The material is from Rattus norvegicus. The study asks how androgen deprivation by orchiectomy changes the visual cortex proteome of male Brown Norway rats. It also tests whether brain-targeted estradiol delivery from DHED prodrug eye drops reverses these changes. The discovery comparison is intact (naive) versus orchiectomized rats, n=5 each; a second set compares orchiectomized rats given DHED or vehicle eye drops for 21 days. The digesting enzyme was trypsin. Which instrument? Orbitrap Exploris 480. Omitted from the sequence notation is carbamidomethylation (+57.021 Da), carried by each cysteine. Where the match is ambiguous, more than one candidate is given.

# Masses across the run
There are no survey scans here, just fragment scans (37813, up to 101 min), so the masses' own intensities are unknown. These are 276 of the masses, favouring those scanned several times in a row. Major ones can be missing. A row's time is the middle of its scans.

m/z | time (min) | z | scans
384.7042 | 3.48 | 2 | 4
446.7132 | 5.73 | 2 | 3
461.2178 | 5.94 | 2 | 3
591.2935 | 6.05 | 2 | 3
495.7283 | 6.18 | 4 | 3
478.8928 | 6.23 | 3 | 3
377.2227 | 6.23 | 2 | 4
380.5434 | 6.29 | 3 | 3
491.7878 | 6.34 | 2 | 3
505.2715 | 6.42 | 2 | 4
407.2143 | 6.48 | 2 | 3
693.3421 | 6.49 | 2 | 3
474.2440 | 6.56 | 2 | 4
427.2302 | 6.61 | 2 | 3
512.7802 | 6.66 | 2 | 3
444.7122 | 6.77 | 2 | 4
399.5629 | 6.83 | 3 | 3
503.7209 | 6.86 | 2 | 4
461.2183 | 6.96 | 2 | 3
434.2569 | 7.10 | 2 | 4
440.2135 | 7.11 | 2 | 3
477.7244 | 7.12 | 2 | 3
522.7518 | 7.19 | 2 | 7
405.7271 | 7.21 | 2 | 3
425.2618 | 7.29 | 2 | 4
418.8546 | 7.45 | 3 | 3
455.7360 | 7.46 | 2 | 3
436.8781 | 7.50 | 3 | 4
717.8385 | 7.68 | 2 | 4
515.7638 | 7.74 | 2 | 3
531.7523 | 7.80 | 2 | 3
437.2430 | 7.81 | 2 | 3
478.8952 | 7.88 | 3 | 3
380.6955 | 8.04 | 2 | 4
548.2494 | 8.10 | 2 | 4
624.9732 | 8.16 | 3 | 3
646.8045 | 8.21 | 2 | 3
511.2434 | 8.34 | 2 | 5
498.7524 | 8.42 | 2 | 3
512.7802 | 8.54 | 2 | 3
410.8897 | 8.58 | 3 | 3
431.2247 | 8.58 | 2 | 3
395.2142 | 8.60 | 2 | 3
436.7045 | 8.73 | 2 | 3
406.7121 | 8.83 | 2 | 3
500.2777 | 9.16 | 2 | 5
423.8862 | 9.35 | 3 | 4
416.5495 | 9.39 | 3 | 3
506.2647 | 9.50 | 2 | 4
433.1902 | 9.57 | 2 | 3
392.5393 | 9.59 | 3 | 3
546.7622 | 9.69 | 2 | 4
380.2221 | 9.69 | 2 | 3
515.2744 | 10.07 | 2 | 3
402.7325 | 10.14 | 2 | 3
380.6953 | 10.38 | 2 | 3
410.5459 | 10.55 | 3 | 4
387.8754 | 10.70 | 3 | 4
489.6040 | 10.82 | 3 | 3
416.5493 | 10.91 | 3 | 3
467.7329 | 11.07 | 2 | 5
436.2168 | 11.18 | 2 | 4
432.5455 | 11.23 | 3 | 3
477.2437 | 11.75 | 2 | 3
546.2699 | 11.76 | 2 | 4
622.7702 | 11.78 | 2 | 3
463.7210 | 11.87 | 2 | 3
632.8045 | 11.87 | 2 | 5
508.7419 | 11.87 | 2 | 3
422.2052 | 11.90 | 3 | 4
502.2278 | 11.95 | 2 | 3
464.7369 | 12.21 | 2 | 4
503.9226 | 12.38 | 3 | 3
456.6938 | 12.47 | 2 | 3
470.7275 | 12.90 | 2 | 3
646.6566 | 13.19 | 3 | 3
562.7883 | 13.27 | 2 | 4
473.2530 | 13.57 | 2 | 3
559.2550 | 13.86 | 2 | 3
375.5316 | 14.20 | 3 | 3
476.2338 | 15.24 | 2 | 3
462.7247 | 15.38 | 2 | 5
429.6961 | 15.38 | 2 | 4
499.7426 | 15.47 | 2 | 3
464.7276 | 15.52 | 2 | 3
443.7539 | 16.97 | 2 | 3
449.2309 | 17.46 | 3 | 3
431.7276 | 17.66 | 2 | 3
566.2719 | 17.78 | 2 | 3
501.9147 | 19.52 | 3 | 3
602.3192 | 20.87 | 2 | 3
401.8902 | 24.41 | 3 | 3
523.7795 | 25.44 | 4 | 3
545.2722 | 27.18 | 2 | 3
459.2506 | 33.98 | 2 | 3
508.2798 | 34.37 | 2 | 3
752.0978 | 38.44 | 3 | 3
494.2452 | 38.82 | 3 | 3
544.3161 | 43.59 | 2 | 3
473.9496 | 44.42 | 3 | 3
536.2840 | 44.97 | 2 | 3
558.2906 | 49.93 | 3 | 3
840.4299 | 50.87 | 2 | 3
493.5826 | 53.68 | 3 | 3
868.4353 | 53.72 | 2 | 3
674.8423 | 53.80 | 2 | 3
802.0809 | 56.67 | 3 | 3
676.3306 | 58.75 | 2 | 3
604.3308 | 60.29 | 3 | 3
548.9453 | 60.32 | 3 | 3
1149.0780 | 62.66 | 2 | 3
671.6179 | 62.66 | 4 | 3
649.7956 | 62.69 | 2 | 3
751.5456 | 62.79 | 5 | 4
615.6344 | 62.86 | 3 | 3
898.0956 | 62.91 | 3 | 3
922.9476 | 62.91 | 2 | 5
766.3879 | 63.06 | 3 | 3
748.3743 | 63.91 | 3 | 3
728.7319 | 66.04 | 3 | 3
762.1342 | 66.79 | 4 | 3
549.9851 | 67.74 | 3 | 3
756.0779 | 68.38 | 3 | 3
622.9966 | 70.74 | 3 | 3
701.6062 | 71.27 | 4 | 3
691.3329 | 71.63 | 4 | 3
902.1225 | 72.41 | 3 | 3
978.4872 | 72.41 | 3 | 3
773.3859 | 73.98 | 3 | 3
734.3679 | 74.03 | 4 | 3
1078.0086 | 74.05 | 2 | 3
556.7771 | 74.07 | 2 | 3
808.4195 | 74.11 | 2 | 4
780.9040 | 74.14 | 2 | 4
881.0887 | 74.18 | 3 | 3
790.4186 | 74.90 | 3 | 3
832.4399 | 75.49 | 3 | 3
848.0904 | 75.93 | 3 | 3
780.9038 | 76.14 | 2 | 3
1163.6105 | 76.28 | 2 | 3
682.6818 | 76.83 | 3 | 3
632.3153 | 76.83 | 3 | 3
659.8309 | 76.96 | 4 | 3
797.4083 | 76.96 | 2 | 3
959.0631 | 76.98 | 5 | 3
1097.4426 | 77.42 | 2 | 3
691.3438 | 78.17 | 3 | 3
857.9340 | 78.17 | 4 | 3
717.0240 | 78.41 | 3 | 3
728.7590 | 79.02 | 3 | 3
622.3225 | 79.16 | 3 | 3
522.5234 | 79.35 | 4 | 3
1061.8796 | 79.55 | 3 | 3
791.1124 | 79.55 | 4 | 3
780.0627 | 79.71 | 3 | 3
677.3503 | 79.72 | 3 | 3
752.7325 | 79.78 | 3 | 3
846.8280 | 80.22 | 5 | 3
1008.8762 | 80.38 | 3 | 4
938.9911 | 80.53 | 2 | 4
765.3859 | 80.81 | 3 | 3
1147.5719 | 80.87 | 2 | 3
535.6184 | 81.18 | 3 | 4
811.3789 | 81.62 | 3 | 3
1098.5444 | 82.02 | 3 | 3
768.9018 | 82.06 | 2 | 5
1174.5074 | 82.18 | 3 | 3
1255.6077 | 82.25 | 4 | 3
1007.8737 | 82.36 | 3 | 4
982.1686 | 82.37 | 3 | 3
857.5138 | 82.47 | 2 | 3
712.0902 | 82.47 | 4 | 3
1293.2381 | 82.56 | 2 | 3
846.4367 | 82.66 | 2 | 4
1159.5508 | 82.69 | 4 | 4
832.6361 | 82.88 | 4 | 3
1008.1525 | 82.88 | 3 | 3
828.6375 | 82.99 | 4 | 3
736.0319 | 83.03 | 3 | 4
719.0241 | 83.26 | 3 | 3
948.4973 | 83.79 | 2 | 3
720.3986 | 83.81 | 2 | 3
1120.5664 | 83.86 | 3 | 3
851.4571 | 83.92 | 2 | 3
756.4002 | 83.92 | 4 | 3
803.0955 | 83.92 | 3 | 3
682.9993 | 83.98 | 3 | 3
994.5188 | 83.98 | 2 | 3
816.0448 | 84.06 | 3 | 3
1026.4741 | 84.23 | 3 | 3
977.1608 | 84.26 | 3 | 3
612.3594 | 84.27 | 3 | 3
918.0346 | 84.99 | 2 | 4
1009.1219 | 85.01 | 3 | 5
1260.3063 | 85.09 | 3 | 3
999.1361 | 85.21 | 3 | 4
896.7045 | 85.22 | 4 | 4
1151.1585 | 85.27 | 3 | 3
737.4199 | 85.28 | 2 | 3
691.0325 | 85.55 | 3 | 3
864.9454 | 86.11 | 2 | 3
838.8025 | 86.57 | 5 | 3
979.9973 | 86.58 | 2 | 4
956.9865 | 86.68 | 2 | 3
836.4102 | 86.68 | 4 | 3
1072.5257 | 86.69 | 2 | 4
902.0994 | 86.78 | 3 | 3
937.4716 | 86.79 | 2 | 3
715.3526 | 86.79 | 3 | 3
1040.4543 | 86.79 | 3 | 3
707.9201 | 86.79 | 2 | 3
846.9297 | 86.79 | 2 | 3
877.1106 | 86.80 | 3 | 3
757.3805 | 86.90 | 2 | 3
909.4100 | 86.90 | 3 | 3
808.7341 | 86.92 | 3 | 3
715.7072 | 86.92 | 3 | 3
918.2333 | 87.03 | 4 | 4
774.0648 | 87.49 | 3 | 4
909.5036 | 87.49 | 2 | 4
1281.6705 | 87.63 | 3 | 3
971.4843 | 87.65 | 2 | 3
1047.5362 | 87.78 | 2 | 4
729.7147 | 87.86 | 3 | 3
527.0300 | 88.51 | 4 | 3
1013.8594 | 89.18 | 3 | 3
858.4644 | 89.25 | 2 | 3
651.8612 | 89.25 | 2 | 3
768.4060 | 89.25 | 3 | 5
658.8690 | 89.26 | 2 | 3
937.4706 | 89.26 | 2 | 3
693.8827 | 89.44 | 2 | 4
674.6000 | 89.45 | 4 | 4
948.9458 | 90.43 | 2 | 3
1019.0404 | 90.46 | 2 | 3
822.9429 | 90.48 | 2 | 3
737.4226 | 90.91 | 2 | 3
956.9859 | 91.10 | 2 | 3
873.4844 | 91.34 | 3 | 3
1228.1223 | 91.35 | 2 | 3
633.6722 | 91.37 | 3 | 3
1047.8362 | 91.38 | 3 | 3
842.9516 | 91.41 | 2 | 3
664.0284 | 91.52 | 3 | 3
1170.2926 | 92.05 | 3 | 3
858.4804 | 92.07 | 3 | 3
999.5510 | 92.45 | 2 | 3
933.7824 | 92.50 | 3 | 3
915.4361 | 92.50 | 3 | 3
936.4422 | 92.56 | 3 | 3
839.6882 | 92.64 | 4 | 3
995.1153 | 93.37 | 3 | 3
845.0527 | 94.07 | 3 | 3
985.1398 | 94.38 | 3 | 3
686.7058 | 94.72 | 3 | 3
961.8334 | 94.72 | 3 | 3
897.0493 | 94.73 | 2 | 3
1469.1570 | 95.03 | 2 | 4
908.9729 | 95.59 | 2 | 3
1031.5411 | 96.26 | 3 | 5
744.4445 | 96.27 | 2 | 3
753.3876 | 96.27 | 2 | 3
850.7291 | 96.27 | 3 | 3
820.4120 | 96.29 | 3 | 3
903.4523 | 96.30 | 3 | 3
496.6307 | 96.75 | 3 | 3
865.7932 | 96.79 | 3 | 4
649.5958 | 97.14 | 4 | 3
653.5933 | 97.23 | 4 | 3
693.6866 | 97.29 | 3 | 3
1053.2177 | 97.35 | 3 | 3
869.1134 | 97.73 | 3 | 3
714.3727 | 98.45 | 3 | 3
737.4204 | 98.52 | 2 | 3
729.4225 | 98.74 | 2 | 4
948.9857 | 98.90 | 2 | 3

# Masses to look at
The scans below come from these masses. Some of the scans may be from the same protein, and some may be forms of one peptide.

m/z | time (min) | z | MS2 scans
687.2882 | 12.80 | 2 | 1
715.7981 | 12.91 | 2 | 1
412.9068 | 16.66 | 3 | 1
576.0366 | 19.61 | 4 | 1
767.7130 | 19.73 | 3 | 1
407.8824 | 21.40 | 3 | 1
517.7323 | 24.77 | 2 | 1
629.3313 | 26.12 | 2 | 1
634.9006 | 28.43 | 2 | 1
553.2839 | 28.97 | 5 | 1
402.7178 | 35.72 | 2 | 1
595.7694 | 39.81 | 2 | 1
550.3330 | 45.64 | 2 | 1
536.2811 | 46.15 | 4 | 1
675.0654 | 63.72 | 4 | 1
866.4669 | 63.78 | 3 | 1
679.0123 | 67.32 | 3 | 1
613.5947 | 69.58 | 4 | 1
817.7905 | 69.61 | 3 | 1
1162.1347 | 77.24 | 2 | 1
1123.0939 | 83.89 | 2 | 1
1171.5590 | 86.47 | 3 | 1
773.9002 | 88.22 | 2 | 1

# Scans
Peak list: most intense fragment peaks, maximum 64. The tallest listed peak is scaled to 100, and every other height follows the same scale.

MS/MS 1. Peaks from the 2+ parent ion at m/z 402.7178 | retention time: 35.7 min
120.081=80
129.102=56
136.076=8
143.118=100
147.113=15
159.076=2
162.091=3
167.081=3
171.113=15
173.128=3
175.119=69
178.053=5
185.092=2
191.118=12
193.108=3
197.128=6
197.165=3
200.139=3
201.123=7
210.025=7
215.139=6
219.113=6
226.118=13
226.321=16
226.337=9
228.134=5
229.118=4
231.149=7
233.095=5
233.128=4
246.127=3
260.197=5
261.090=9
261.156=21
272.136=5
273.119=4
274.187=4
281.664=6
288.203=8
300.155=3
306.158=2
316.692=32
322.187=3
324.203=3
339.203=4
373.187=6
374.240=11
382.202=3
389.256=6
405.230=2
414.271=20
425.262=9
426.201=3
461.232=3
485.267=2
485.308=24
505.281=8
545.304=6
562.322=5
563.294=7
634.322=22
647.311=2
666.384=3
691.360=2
Ion assignments: [(147.113, "y1"), (261.156, "y2"), (374.240, "y3"), (505.281, "y4"), (634.322, "y5"), (171.113, "b2"), (300.155, "b3"), (129.102, "y1-H2O"), (143.118, "a2")]
Call: GIEMLNK (0.95)
Source protein: Inter-alpha-trypsin inhibitor heavy chain H3 (Itih3, Q63416)

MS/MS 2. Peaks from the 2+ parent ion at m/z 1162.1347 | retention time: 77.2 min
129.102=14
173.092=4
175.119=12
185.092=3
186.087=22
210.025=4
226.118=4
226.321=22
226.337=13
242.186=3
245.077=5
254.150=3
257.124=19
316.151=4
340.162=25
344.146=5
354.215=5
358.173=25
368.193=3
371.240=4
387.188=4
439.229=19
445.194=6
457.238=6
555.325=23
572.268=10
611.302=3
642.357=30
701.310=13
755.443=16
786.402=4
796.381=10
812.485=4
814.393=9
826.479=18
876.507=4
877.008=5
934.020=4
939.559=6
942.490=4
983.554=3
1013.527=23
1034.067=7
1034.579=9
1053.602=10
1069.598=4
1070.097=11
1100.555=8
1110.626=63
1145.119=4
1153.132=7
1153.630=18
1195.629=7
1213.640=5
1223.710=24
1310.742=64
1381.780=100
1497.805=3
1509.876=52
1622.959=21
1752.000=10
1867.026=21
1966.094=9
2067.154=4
Ion assignments: [(175.119, "y1"), (371.240, "y3"), (555.325, "y5"), (642.357, "y6"), (755.443, "y7"), (826.479, "y8"), (939.559, "y9"), (1053.602, "y10"), (1110.626, "y11"), (1223.710, "y12"), (1310.742, "y13"), (1381.780, "y14"), (1509.876, "y15"), (1622.959, "y16"), (1752.000, "y17"), (876.507, "y17++"), (1867.026, "y18"), (934.020, "y18++"), (1966.094, "y19"), (983.554, "y19++"), (2067.154, "y20"), (1034.067, "y20++"), (1069.598, "y21++"), (186.087, "b2"), (257.124, "b3"), (358.173, "b4"), (457.238, "b5"), (572.268, "b6"), (701.310, "b7"), (814.393, "b8"), (942.490, "b9"), (1013.527, "b10"), (1100.555, "b11"), (1213.640, "b12"), (354.215, "y3-NH3"), (340.162, "b4-H2O"), (439.229, "b5-H2O"), (796.381, "b8-H2O"), (1195.629, "b12-H2O"), (786.402, "a8"), (1153.132, "p-H2O++"), (1153.630, "p-NH3++"), (173.092, "int(AT)"), (185.092, "int(SP)"), (242.186, "int(LK)"), (245.077, "int(DE)"), (316.151, "int(TVD)"), (344.146, "int(VDE)"), (387.188, "int(ATVD)"), (445.194, "int(TVDE)"), (877.008, "y17++ isotope")]
Call: NAATVDELKASIGNIALSPSPVR (0.99)
Source protein: SH3-containing GRB2-like protein 3-interacting protein 1 (Sgip1, P0DJJ3)

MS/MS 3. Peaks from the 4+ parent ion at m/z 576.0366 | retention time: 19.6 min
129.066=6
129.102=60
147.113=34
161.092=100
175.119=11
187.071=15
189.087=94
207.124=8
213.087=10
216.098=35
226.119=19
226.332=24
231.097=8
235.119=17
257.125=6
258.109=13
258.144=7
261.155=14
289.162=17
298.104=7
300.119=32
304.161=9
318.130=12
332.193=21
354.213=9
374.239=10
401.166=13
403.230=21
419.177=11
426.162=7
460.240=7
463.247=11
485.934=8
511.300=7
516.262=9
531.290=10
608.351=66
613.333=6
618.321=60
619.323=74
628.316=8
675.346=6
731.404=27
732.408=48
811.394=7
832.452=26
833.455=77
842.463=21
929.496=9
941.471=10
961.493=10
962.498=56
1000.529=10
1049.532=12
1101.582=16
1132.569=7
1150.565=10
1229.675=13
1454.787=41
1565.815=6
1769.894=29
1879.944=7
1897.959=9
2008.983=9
Ion assignments: [(147.113, "y1"), (261.155, "y2"), (374.239, "y3"), (511.300, "y4"), (608.351, "y5"), (842.463, "y7"), (929.496, "y8"), (1000.529, "y9"), (1101.582, "y10"), (1229.675, "y11"), (1454.787, "y13"), (1769.894, "y16"), (1897.959, "y17"), (189.087, "b2"), (129.102, "y1-H2O"), (1565.815, "y14-H2O"), (1879.944, "y17-H2O"), (2008.983, "y18-NH3"), (258.109, "b3-H2O"), (161.092, "a2"), (354.213, "int(PQK)"), (613.333, "int(PQKTAS)")]
Call: STSQQGEEPQKTASPHPHLNK (0.99)
Source protein: Synapsin-3 (Syn3, O70441)
Another precursor seems to contribute: TSETLSQAGQK/2 at m/z 575.29, with b3 318.130, y3 332.193, y4 403.230, b4 419.177, y5 531.290, y6 618.321, y7 731.404, y8 832.452, y9 961.493

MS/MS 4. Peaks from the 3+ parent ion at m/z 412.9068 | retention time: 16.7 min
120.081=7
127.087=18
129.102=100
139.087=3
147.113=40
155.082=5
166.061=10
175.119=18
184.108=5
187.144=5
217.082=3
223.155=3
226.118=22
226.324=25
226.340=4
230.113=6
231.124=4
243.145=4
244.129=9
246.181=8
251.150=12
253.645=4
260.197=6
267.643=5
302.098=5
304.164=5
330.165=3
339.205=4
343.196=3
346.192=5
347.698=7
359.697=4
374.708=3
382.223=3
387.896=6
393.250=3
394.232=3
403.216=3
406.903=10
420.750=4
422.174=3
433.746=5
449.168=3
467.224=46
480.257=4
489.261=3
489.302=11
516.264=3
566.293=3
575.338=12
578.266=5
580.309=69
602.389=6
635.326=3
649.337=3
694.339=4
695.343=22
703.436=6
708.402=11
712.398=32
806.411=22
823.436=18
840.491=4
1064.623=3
Ion assignments: [(147.113, "y1"), (260.197, "y2"), (489.302, "y4"), (602.389, "y5"), (703.436, "y6"), (840.491, "y7"), (420.750, "y7++"), (155.082, "b2"), (267.643, "b5++"), (635.326, "b6"), (374.708, "b7++"), (489.261, "b9++"), (129.102, "y1-H2O"), (1064.623, "y9-H2O"), (516.264, "b5-H2O"), (480.257, "b9-H2O++"), (127.087, "a2"), (406.903, "p-H2O+++")]
Call: GPNKHTLTQIK (0.99)
Source protein: T-complex protein 1 subunit zeta (Cct6a, F7ELS2)

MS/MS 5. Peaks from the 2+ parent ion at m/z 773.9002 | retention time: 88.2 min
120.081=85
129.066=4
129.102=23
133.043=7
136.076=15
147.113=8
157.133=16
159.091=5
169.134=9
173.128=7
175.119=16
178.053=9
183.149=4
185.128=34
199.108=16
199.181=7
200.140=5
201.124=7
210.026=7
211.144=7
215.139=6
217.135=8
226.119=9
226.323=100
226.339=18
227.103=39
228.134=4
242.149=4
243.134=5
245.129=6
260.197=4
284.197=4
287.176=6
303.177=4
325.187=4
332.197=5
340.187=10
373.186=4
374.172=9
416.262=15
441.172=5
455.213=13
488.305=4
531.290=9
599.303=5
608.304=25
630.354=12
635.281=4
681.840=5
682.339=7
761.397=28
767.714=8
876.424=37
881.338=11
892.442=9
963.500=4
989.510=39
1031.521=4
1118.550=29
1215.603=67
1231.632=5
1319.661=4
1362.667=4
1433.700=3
Ion assignments: [(175.119, "y1"), (303.177, "y2"), (416.262, "y3"), (531.290, "y4"), (630.354, "y5"), (761.397, "y6"), (876.424, "y7"), (989.510, "y8"), (1118.550, "y9"), (1215.603, "y10"), (608.304, "y10++"), (1362.667, "y11"), (681.840, "y11++"), (1433.700, "y12"), (185.128, "b2"), (332.197, "b3"), (599.303, "y10-H2O++"), (157.133, "a2"), (199.108, "int(PE-CO)"), (215.139, "int(EL-CO)"), (217.135, "int(FP-CO)"), (227.103, "int(PE)"), (242.149, "int(LQ)"), (243.134, "int(EL)"), (245.129, "int(FP)"), (340.187, "int(PEL)"), (374.172, "int(FPE)"), (455.213, "int(PELD)"), (120.081, "immonium F"), (682.339, "y11++ isotope")]
Call: IAFPELDMVDLQR (0.99)
Source protein: Haloacid dehalogenase like hydrolase domain containing 5 (Hdhd5, D3ZQB6)

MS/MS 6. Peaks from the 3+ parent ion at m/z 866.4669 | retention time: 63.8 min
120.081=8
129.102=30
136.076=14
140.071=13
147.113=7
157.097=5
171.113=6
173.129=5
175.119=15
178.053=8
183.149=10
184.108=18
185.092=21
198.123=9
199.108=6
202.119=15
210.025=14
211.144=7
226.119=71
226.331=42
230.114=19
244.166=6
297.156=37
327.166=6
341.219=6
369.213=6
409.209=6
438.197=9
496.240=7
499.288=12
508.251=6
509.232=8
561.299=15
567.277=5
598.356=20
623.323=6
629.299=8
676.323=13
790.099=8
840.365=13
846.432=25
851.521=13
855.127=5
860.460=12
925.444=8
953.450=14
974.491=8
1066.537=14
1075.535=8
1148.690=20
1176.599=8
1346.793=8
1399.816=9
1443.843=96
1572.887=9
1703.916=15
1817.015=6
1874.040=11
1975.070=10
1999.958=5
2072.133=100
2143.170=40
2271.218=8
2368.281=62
Ion assignments: [(175.119, "y1"), (851.521, "y7"), (1148.690, "y10"), (1346.793, "y12"), (1443.843, "y13"), (1572.887, "y14"), (1703.916, "y15"), (1817.015, "y16"), (1874.040, "y17"), (1975.070, "y18"), (2072.133, "y19"), (2143.170, "y20"), (2271.218, "y21"), (2368.281, "y22"), (790.099, "y22+++"), (230.114, "b2"), (327.166, "b3"), (438.197, "b4-NH3"), (508.251, "b5-H2O"), (509.232, "b5-NH3"), (202.119, "a2"), (860.460, "p-H2O+++"), (171.113, "int(GL)"), (198.123, "int(PQ-CO)"), (199.108, "int(TP)"), (226.119, "int(PQ)"), (297.156, "int(PQA)"), (369.213, "int(PTGL)"), (629.299, "int(PTGLME)")]
Call: QTPQAPTGLMEPPTPVTPVVQRPR (0.99)
Source protein: Synapsin-3 (Syn3, O70441)

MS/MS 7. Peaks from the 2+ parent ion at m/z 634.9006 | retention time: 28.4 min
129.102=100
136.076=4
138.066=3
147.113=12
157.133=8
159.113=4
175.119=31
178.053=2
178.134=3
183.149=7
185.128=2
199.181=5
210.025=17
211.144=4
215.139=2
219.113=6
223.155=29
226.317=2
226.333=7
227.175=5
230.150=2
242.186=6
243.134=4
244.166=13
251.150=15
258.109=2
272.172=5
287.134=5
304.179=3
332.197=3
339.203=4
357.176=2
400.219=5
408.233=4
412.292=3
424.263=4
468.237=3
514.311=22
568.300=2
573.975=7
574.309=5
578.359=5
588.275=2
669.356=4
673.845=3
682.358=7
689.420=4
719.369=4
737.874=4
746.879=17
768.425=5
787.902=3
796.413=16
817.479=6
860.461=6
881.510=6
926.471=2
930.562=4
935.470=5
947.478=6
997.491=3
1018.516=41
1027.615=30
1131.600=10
Ion assignments: [(147.113, "y1"), (689.420, "y6"), (817.479, "y7"), (930.562, "y8"), (1027.615, "y9"), (514.311, "y9++"), (578.359, "y10++"), (242.186, "b2"), (129.102, "y1-H2O")]
Call: IKPLQSKDVLK (0.99)
Source protein: SH3-containing GRB2-like protein 3-interacting protein 1 (Sgip1, P0DJJ3)

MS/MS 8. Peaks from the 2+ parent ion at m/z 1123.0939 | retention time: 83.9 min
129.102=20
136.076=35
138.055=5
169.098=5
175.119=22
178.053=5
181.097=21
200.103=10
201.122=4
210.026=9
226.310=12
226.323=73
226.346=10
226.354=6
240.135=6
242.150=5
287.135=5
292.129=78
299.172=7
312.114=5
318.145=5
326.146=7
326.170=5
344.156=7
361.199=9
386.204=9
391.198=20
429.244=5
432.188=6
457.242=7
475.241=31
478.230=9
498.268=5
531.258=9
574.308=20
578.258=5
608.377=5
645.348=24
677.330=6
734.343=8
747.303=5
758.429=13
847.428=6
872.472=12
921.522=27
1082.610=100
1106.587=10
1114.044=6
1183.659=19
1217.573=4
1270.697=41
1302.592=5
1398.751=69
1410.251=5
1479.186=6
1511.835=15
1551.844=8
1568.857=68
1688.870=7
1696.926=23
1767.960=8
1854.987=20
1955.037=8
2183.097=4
Ion assignments: [(175.119, "y1"), (361.199, "y2"), (475.241, "y3"), (574.308, "y4"), (645.348, "y5"), (758.429, "y6"), (872.472, "y7"), (1082.610, "y9"), (1183.659, "y10"), (1270.697, "y11"), (1398.751, "y12"), (1511.835, "y13"), (1568.857, "y14"), (1696.926, "y15"), (1767.960, "y16"), (1854.987, "y17"), (292.129, "b2"), (391.198, "b3"), (478.230, "b4"), (677.330, "b6"), (734.343, "b7"), (847.428, "b8"), (1551.844, "y14-NH3"), (531.258, "b5-H2O"), (200.103, "int(AQ)"), (242.150, "int(IQ)"), (287.135, "int(SAQ)"), (299.172, "int(QGI)"), (344.156, "int(SAQG)"), (386.204, "int(QVSA)"), (608.377, "int(PLNLAV)"), (136.076, "immonium Y")]
Call: YQVSAQGIQSTPLNLAVNWR (0.99)
Source protein: SH3-containing GRB2-like protein 3-interacting protein 1 (Sgip1, P0DJJ3)

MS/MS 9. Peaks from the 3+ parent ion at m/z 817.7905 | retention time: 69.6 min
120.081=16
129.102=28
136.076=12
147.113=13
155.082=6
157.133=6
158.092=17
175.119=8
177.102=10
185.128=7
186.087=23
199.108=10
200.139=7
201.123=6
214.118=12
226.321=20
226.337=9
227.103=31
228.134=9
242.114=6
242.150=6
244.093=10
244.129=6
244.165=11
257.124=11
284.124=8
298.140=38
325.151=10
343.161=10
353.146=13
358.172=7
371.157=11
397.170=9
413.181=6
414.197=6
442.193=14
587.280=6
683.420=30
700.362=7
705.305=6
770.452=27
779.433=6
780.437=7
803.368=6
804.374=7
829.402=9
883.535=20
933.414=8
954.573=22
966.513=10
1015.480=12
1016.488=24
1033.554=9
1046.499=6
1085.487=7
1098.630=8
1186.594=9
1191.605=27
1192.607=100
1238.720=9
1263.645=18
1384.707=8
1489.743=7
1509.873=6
Against scan 2, the neutral mass is about 128.09 Da heavier. The peaks in common include scan 2's b2, b3 and b4. Moved by the same mass: scan 2's y5 to 683.420 (y6 here), y6 to 770.452 (y7 here), y7 to 883.535 (y8 here), y8 to 954.573 (y9 here), y11 to 1238.720 (y12 here).
Ion assignments: [(147.113, "y1"), (683.420, "y6"), (770.452, "y7"), (883.535, "y8"), (954.573, "y9"), (1238.720, "y12"), (1509.873, "y15"), (186.087, "b2"), (257.124, "b3"), (358.172, "b4"), (1384.707, "b14"), (129.102, "y1-H2O"), (158.092, "a2"), (244.129, "int(AAT)")]
Call: NAATVDELKASIGNIALSPSPVRK (0.90)
Source protein: SH3-containing GRB2-like protein 3-interacting protein 1 (Sgip1, P0DJJ3)

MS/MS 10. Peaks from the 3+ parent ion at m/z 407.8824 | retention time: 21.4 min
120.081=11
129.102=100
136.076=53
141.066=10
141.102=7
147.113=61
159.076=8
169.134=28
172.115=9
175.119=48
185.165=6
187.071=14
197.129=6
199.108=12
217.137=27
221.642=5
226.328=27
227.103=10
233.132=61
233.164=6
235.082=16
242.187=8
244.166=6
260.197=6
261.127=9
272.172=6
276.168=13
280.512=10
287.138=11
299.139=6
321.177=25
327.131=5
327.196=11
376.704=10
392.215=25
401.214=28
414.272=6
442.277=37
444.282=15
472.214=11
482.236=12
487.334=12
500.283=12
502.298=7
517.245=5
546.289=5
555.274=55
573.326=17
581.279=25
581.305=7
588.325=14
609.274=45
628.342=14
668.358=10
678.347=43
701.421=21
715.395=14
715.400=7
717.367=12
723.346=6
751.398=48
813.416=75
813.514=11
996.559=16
Ion assignments: [(175.119, "y1"), (401.214, "y3"), (500.283, "y4"), (472.214, "b4"), (609.274, "b5"), (287.138, "y2-NH3"), (581.279, "a5")]
Call: AREDHLVPER (0.90)
Source protein: Inter-alpha-trypsin inhibitor heavy chain H3 (Itih3, Q63416)
Another precursor seems to contribute: M[Oxidation]IYASSK/2 at m/z 408.20, with y1 147.113, b2 261.127, y3 321.177, y4 392.215, y5 555.274, y6 668.358

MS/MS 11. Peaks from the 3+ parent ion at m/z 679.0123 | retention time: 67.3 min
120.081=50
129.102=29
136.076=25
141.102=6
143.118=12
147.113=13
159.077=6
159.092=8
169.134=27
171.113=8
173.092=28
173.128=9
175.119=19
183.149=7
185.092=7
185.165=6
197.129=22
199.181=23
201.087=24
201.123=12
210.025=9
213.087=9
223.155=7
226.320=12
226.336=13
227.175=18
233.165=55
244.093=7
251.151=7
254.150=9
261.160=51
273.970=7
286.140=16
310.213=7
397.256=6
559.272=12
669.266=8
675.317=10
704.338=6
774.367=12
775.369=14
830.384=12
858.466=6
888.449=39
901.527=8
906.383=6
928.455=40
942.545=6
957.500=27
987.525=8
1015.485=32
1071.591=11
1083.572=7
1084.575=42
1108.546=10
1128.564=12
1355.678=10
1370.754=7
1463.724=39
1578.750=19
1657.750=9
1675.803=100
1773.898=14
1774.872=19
Ion assignments: [(175.119, "y1"), (942.545, "y7"), (1071.591, "y8"), (1463.724, "y11"), (1578.750, "y12"), (1675.803, "y13"), (559.272, "y13+++"), (1774.872, "y14"), (261.160, "b2"), (233.165, "a2"), (310.213, "int(LVP)"), (120.081, "immonium F"), (136.076, "immonium Y")]
Call: FLVPDYNDEIRQEQLR (0.90)
Source protein: KH domain-containing, RNA-binding, signal transduction-associated protein 2 (Khdrbs2, Q920F3)
Another precursor seems to contribute: AEEGYENLLSPSDMTHIK/3 at m/z 678.65, with y1 147.113, b2 201.087, y3 397.256, b8 906.383, y8 928.455, y9 1015.485, y10 1128.564

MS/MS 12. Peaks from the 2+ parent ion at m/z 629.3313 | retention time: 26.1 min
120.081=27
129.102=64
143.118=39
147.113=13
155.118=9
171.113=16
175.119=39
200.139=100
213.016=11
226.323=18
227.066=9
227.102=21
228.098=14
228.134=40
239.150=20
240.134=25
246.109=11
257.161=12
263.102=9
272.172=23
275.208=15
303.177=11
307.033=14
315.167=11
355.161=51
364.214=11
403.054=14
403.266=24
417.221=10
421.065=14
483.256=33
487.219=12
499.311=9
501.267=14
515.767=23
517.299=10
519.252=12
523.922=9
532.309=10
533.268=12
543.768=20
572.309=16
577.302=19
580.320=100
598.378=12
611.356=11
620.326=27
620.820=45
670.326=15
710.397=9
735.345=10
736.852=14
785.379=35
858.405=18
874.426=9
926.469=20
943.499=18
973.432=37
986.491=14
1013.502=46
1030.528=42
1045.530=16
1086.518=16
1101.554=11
Ion assignments: [(175.119, "y1"), (272.172, "y2"), (499.311, "y4"), (598.378, "y5"), (364.214, "y6++"), (943.499, "y8"), (1030.528, "y9"), (515.767, "y9++"), (572.309, "y10++"), (228.134, "b2"), (315.167, "b3"), (986.491, "b9"), (710.397, "y6-NH3"), (926.469, "y8-NH3"), (1013.502, "y9-NH3"), (533.268, "b10-H2O++"), (200.139, "a2"), (620.326, "p-H2O++"), (620.820, "p-NH3++")]
Call: NLSSEEVARPR (0.99)
Source protein: SH3-containing GRB2-like protein 3-interacting protein 1 (Sgip1, P0DJJ3)

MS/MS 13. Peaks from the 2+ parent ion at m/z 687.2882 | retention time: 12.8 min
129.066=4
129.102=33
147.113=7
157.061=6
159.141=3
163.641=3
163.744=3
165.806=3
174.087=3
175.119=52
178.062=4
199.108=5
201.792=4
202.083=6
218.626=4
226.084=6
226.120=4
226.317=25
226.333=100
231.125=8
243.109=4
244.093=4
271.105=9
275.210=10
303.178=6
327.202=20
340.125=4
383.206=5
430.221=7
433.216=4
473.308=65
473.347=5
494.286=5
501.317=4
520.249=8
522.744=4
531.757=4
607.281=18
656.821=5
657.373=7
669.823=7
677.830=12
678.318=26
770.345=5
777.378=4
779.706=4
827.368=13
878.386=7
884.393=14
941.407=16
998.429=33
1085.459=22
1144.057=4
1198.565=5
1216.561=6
Ion assignments: [(175.119, "y1"), (433.216, "y5"), (520.249, "y6"), (607.281, "y7"), (770.345, "y8"), (827.368, "y9"), (884.393, "y10"), (941.407, "y11"), (998.429, "y12"), (1085.459, "y13"), (202.083, "b3"), (271.105, "b4-H2O"), (174.087, "a3")]
Call: GGSSSGGGGYSSGGGSR (0.99)
Source protein: Keratin, type II cytoskeletal 2 epidermal (Krt2, Q6IG02) (or a close relative), a common contaminant

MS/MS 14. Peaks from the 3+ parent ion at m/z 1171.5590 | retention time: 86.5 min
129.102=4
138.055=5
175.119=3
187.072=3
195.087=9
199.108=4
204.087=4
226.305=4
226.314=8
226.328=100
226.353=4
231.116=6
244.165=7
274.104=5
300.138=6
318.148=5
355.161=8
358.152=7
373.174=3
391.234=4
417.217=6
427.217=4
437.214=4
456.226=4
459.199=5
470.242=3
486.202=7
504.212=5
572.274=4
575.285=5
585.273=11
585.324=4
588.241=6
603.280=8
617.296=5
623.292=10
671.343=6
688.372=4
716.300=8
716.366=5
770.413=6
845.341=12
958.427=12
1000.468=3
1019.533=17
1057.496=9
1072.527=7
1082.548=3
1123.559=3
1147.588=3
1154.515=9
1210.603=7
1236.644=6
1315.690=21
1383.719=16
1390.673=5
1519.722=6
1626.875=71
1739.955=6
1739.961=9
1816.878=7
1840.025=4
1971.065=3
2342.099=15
Ion assignments: [(175.119, "y1"), (437.214, "y3"), (623.292, "y4"), (1019.533, "y8"), (1147.588, "y9"), (1390.673, "y11"), (1519.722, "y12"), (1816.878, "y15"), (1072.527, "y19-NH3++")]
Call: AESTSSISSTNSLSAATTPTVENEQPSLVWFDR (0.90)
Source protein: SH3-containing GRB2-like protein 3-interacting protein 1 (Sgip1, P0DJJ3)
Another precursor seems to contribute: GESVMVLPTLPEEEAKQLFPK/2 at m/z 1171.62, with b2 187.072, y2 244.165, b3 274.104, b4 373.174, y3 391.234, b5 504.212, b6 603.280, b7 716.366, y11 1315.690, y14 1626.875, y15 1739.955

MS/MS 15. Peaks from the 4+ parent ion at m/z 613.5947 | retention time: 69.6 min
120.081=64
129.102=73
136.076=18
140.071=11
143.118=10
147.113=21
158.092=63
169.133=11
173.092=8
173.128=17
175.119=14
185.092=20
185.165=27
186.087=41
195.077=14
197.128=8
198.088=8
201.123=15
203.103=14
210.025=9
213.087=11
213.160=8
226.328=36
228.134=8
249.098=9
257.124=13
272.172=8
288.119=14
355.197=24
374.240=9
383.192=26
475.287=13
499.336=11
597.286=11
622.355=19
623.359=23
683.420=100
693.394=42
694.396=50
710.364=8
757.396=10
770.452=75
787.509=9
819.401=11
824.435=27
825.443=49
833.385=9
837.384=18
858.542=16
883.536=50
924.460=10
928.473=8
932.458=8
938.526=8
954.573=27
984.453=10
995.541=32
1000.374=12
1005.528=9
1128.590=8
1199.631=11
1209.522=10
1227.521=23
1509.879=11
The same neutral mass as scan 9, at another charge and at about the same time. Shared peaks include that scan's b2, b3, y1, y6, y7, y8, y9 and y15.
Ion assignments: [(147.113, "y1"), (499.336, "y4"), (683.420, "y6"), (770.452, "y7"), (883.536, "y8"), (954.573, "y9"), (1509.879, "y15"), (186.087, "b2"), (257.124, "b3"), (129.102, "y1-H2O"), (158.092, "a2")]
Call: NAATVDELKASIGNIALSPSPVRK (0.90)
Source protein: SH3-containing GRB2-like protein 3-interacting protein 1 (Sgip1, P0DJJ3)
Another precursor seems to contribute: ETGLMAFTNLK/2 at m/z 612.82, with b3 288.119, y3 374.240, y4 475.287, y5 622.355, y6 693.394, y7 824.435

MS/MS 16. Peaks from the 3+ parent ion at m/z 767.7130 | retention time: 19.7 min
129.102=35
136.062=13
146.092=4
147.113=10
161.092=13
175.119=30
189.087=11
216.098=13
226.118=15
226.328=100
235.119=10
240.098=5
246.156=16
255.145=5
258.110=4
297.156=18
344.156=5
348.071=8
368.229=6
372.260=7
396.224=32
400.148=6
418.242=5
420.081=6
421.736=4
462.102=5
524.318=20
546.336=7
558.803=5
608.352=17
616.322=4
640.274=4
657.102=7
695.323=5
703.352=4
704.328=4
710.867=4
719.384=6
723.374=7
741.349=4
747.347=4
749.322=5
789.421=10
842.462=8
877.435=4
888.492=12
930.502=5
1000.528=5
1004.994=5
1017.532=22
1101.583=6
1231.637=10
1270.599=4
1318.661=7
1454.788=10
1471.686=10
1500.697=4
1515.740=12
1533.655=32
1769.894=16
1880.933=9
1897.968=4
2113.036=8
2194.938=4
The same neutral mass as scan 3, in a different charge state and at about the same time. The peaks in common include that scan's y1, y5, y7, y9, y10, y13, y16 and y17.
Ion assignments: [(147.113, "y1"), (608.352, "y5"), (842.462, "y7"), (421.736, "y7++"), (1000.528, "y9"), (1101.583, "y10"), (1454.788, "y13"), (1769.894, "y16"), (1897.968, "y17"), (2113.036, "y19"), (189.087, "b2"), (129.102, "y1-H2O"), (719.384, "y13-NH3++"), (1880.933, "y17-NH3"), (1004.994, "y18-NH3++"), (258.110, "b3-H2O"), (161.092, "a2")]
Call: STSQQGEEPQKTASPHPHLNK (0.90)
Source protein: Synapsin-3 (Syn3, O70441)

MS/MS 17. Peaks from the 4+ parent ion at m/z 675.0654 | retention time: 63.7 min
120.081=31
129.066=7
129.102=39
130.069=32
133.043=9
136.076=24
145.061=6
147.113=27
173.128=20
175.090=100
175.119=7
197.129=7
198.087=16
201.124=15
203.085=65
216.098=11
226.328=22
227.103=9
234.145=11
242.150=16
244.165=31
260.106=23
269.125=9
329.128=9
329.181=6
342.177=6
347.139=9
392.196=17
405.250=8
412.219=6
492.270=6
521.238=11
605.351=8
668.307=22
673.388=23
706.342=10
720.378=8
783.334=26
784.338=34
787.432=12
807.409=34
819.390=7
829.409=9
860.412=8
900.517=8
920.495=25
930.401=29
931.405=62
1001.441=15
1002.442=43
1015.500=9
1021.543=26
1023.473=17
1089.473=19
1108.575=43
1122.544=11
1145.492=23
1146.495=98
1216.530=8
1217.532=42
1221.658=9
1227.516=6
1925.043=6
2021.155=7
Ion assignments: [(147.113, "y1"), (244.165, "y2"), (829.409, "y7"), (706.342, "b13++"), (819.390, "b15++"), (129.102, "y1-H2O"), (1145.492, "b21-NH3++"), (120.081, "immonium F"), (133.043, "immonium C(cam)"), (136.076, "immonium Y")]
Call: ATFHTPFSHLGQSPEACSSYTFPK (0.60); alternatively anything else (0.40)
Source protein: Enoyl-CoA delta isomerase 2 (Eci2, Q5XIC0), if the peptide is right
Another precursor seems to contribute: MAGSAFDFENMK/2 at m/z 674.29, with b2 203.085, b3 260.106, b4 347.139, y3 392.196, y4 521.238, y5 668.307, y6 783.334, y7 930.401, y8 1001.441, y11 1216.530

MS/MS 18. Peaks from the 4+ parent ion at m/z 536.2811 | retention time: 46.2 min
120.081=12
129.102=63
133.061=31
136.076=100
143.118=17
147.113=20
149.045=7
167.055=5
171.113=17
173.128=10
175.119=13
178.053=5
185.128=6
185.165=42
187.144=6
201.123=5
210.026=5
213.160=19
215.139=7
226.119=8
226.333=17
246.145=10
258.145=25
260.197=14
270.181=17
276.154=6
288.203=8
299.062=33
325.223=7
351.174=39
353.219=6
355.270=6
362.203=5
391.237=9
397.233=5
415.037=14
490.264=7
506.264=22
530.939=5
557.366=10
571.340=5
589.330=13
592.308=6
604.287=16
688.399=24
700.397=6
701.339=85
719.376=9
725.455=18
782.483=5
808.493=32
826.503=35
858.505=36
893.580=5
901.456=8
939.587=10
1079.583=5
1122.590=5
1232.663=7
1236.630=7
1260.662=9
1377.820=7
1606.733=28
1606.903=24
Ion assignments: [(147.113, "y1"), (260.197, "y2"), (391.237, "y3"), (506.264, "y4"), (719.376, "y6"), (700.397, "b6"), (1260.662, "b11"), (129.102, "y1-H2O"), (490.264, "b9-NH3++"), (1079.583, "b10-H2O"), (1232.663, "a11"), (136.076, "immonium Y")]
Call: KVSEQKPQATYYNVDMLK (0.90)
Source protein: SH3-containing GRB2-like protein 3-interacting protein 1 (Sgip1, P0DJJ3)
Another precursor seems to contribute: GLSLPPACTR/2 at m/z 536.28, with b2 171.113, y1 175.119, b3 258.145, y5 604.287, y6 701.339, y8 901.456

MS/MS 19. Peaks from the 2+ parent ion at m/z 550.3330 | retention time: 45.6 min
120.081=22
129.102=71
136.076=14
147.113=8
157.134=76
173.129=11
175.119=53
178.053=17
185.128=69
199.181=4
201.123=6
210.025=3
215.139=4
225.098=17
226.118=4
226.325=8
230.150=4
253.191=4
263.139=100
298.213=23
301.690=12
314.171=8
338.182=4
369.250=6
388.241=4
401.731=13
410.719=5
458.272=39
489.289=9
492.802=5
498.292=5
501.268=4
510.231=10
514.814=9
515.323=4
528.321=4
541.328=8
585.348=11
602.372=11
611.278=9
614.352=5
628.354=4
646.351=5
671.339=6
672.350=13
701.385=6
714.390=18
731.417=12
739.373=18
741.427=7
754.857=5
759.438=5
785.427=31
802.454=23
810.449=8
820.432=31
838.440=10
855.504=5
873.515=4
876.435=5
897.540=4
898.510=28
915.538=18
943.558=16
Ion assignments: [(175.119, "y1"), (388.241, "y3"), (489.289, "y4"), (602.372, "y5"), (301.690, "y5++"), (731.417, "y6"), (802.454, "y7"), (401.731, "y7++"), (915.538, "y8"), (458.272, "y8++"), (514.814, "y9++"), (185.128, "b2"), (298.213, "b3"), (369.250, "b4"), (498.292, "b5"), (585.348, "y5-NH3"), (714.390, "y6-NH3"), (785.427, "y7-NH3"), (898.510, "y8-NH3"), (157.134, "a2"), (541.328, "p-H2O++"), (215.139, "int(LT)"), (314.171, "int(LAE)")]
Call: AILAELTGRR (0.99)
Source protein: Pyruvate dehydrogenase E1 component subunit alpha, somatic form, mitochondrial (Pdha1, P26284)

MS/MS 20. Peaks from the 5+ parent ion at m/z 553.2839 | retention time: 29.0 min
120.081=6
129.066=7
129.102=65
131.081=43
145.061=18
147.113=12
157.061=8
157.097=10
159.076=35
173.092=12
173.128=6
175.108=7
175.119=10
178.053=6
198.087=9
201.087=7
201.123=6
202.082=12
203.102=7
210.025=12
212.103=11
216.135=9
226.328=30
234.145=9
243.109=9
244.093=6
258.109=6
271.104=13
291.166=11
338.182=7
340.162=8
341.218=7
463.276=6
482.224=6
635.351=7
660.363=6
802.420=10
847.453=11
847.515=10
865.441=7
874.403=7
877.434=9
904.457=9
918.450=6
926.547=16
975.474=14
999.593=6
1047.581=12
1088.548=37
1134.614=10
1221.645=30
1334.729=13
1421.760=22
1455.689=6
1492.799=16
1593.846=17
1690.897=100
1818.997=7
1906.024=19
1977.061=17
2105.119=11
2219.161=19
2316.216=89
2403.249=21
Ion assignments: [(175.119, "y1"), (1047.581, "y9"), (1134.614, "y10"), (1221.645, "y11"), (1334.729, "y12"), (1421.760, "y13"), (1492.799, "y14"), (1593.846, "y15"), (1690.897, "y16"), (1818.997, "y17"), (1906.024, "y18"), (1977.061, "y19"), (2105.119, "y20"), (2219.161, "y21"), (2316.216, "y22"), (159.076, "b2"), (198.087, "b3-H2O"), (131.081, "a2"), (145.061, "int(SG)"), (173.092, "int(TA)"), (173.128, "int(SL-CO)"), (201.123, "int(SL)"), (202.082, "int(SGG)"), (212.103, "int(PN)"), (216.135, "int(SK)"), (243.109, "int(NQ)"), (340.162, "int(PNQ)")]
Call: ASGGSSPNQASKPTASLSSHTRPPVQGR (0.99)
Source protein: Synapsin-3 (Syn3, O70441)

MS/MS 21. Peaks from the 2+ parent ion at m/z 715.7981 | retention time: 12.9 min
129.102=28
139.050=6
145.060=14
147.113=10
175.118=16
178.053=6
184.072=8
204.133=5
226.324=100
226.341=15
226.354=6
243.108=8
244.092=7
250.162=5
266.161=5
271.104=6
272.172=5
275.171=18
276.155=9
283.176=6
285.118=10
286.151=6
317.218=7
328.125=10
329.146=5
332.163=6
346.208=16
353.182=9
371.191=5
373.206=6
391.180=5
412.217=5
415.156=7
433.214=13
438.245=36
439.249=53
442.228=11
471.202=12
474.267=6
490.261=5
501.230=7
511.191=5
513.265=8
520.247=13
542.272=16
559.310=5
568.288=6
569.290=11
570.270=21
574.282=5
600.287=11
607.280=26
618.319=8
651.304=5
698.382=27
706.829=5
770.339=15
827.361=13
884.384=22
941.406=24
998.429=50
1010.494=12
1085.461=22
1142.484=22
Ion assignments: [(175.118, "y1"), (433.214, "y5"), (520.247, "y6"), (607.280, "y7"), (770.339, "y8"), (827.361, "y9"), (884.384, "y10"), (941.406, "y11"), (471.202, "y11++"), (998.429, "y12"), (1085.461, "y13"), (1142.484, "y14"), (145.060, "b2"), (184.072, "b3-H2O"), (271.104, "b4-H2O"), (328.125, "b5-H2O"), (415.156, "b6-H2O")]
Call: GSGSGSGGGGYSSGGGSR (0.99)
Source protein: Keratin, type II cytoskeletal 2 epidermal (Krt2, Q6IG02) (or a close relative), a common contaminant

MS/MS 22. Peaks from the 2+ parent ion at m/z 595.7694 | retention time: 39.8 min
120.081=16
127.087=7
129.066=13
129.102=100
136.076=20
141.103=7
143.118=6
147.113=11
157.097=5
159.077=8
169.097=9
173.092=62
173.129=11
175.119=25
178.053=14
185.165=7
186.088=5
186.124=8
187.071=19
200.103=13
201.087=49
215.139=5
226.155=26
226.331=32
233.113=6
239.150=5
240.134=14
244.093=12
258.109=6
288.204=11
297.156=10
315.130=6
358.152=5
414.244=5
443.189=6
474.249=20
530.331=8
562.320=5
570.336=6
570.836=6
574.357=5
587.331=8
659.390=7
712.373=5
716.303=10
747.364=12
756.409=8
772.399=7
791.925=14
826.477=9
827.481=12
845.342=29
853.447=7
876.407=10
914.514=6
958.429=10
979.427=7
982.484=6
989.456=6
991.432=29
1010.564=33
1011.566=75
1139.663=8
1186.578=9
Ion assignments: [(175.119, "y1"), (474.249, "y4"), (587.331, "y5"), (747.364, "y6"), (876.407, "y7"), (991.432, "y8"), (200.103, "b2"), (315.130, "b3")]
Call: AQDECLPAMR (0.90)
Source protein: Histidine-rich glycoprotein (Hrg, Q99PS8)
Another precursor seems to contribute: VDQSAVGFEYQGKTEK/3 at m/z 595.96, with y1 147.113, y5 562.320, y7 853.447, y8 982.484, y10 1186.578

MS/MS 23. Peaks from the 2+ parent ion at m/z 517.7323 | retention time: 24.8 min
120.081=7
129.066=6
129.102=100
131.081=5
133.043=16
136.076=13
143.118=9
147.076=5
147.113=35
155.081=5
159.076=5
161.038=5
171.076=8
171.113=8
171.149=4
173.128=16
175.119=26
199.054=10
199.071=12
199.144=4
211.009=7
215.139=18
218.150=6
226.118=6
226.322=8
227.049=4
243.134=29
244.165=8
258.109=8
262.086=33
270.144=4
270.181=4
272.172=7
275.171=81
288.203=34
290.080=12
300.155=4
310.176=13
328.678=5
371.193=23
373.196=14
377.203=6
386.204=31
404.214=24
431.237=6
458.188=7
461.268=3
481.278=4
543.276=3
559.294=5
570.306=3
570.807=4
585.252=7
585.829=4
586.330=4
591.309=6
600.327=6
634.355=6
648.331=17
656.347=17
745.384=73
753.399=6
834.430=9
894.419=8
Ion assignments: [(175.119, "y1"), (288.203, "y2"), (591.309, "y5"), (648.331, "y6"), (745.384, "y7"), (373.196, "y7++"), (290.080, "b2"), (386.204, "y3-NH3"), (133.043, "a1"), (262.086, "a2"), (458.188, "int(PGSTD)")]
Call: CEPGSTDLR (0.99)
Source protein: SH3-containing GRB2-like protein 3-interacting protein 1 (Sgip1, P0DJJ3)

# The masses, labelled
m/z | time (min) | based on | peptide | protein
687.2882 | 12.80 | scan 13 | GGSSSGGGGYSSGGGSR | Krt2 (or a close relative), a contaminant
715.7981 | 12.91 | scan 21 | GSGSGSGGGGYSSGGGSR | Krt2 (or a close relative), a contaminant
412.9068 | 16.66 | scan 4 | GPNKHTLTQIK | Cct6a
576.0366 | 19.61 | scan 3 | STSQQGEEPQKTASPHPHLNK | Syn3
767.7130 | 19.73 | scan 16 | STSQQGEEPQKTASPHPHLNK | Syn3
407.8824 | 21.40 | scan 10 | AREDHLVPER | Itih3
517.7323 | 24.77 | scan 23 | CEPGSTDLR | Sgip1
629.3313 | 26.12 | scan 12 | NLSSEEVARPR | Sgip1
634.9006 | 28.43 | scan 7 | IKPLQSKDVLK | Sgip1
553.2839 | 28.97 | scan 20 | ASGGSSPNQASKPTASLSSHTRPPVQGR | Syn3
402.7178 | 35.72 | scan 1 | GIEMLNK | Itih3
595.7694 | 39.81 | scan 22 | AQDECLPAMR | Hrg
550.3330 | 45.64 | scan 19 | AILAELTGRR | Pdha1
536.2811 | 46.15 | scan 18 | KVSEQKPQATYYNVDMLK | Sgip1
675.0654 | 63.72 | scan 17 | ATFHTPFSHLGQSPEACSSYTFPK (uncertain) | Eci2, if the peptide is right
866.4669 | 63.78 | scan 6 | QTPQAPTGLMEPPTPVTPVVQRPR | Syn3
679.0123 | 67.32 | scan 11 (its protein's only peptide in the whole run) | FLVPDYNDEIRQEQLR | Khdrbs2 (rests on one peptide)
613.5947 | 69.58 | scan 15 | NAATVDELKASIGNIALSPSPVRK | Sgip1
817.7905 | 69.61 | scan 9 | NAATVDELKASIGNIALSPSPVRK | Sgip1
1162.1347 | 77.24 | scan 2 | NAATVDELKASIGNIALSPSPVR | Sgip1
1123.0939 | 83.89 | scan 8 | YQVSAQGIQSTPLNLAVNWR | Sgip1
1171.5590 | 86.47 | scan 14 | AESTSSISSTNSLSAATTPTVENEQPSLVWFDR | Sgip1
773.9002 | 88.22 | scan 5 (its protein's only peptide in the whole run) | IAFPELDMVDLQR | Hdhd5 (rests on one peptide)

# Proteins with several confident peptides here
- Scans 1 and 10: 2 peptides of Inter-alpha-trypsin inhibitor heavy chain H3 (Itih3, Q63416). These scans cover residues 369-385 of its 887 residues.
- Scans 2, 7, 8, 9, 12, 14, 15, 18 and 23: 8 peptides of SH3-containing GRB2-like protein 3-interacting protein 1 (Sgip1, P0DJJ3). These scans cover residues 121-155, 167-177, 502-534 and 657-703 of its 827 residues.
- Scans 3, 6, 16 and 20: 3 peptides of Synapsin-3 (Syn3, O70441). These scans cover residues 69-92 and 489-537 of its 579 residues.
- Scans 13 and 21: 2 peptides of Keratin, type II cytoskeletal 2 epidermal (Krt2, Q6IG02), a common contaminant. These scans cover residues 571-588 and 604-620 of its 685 residues.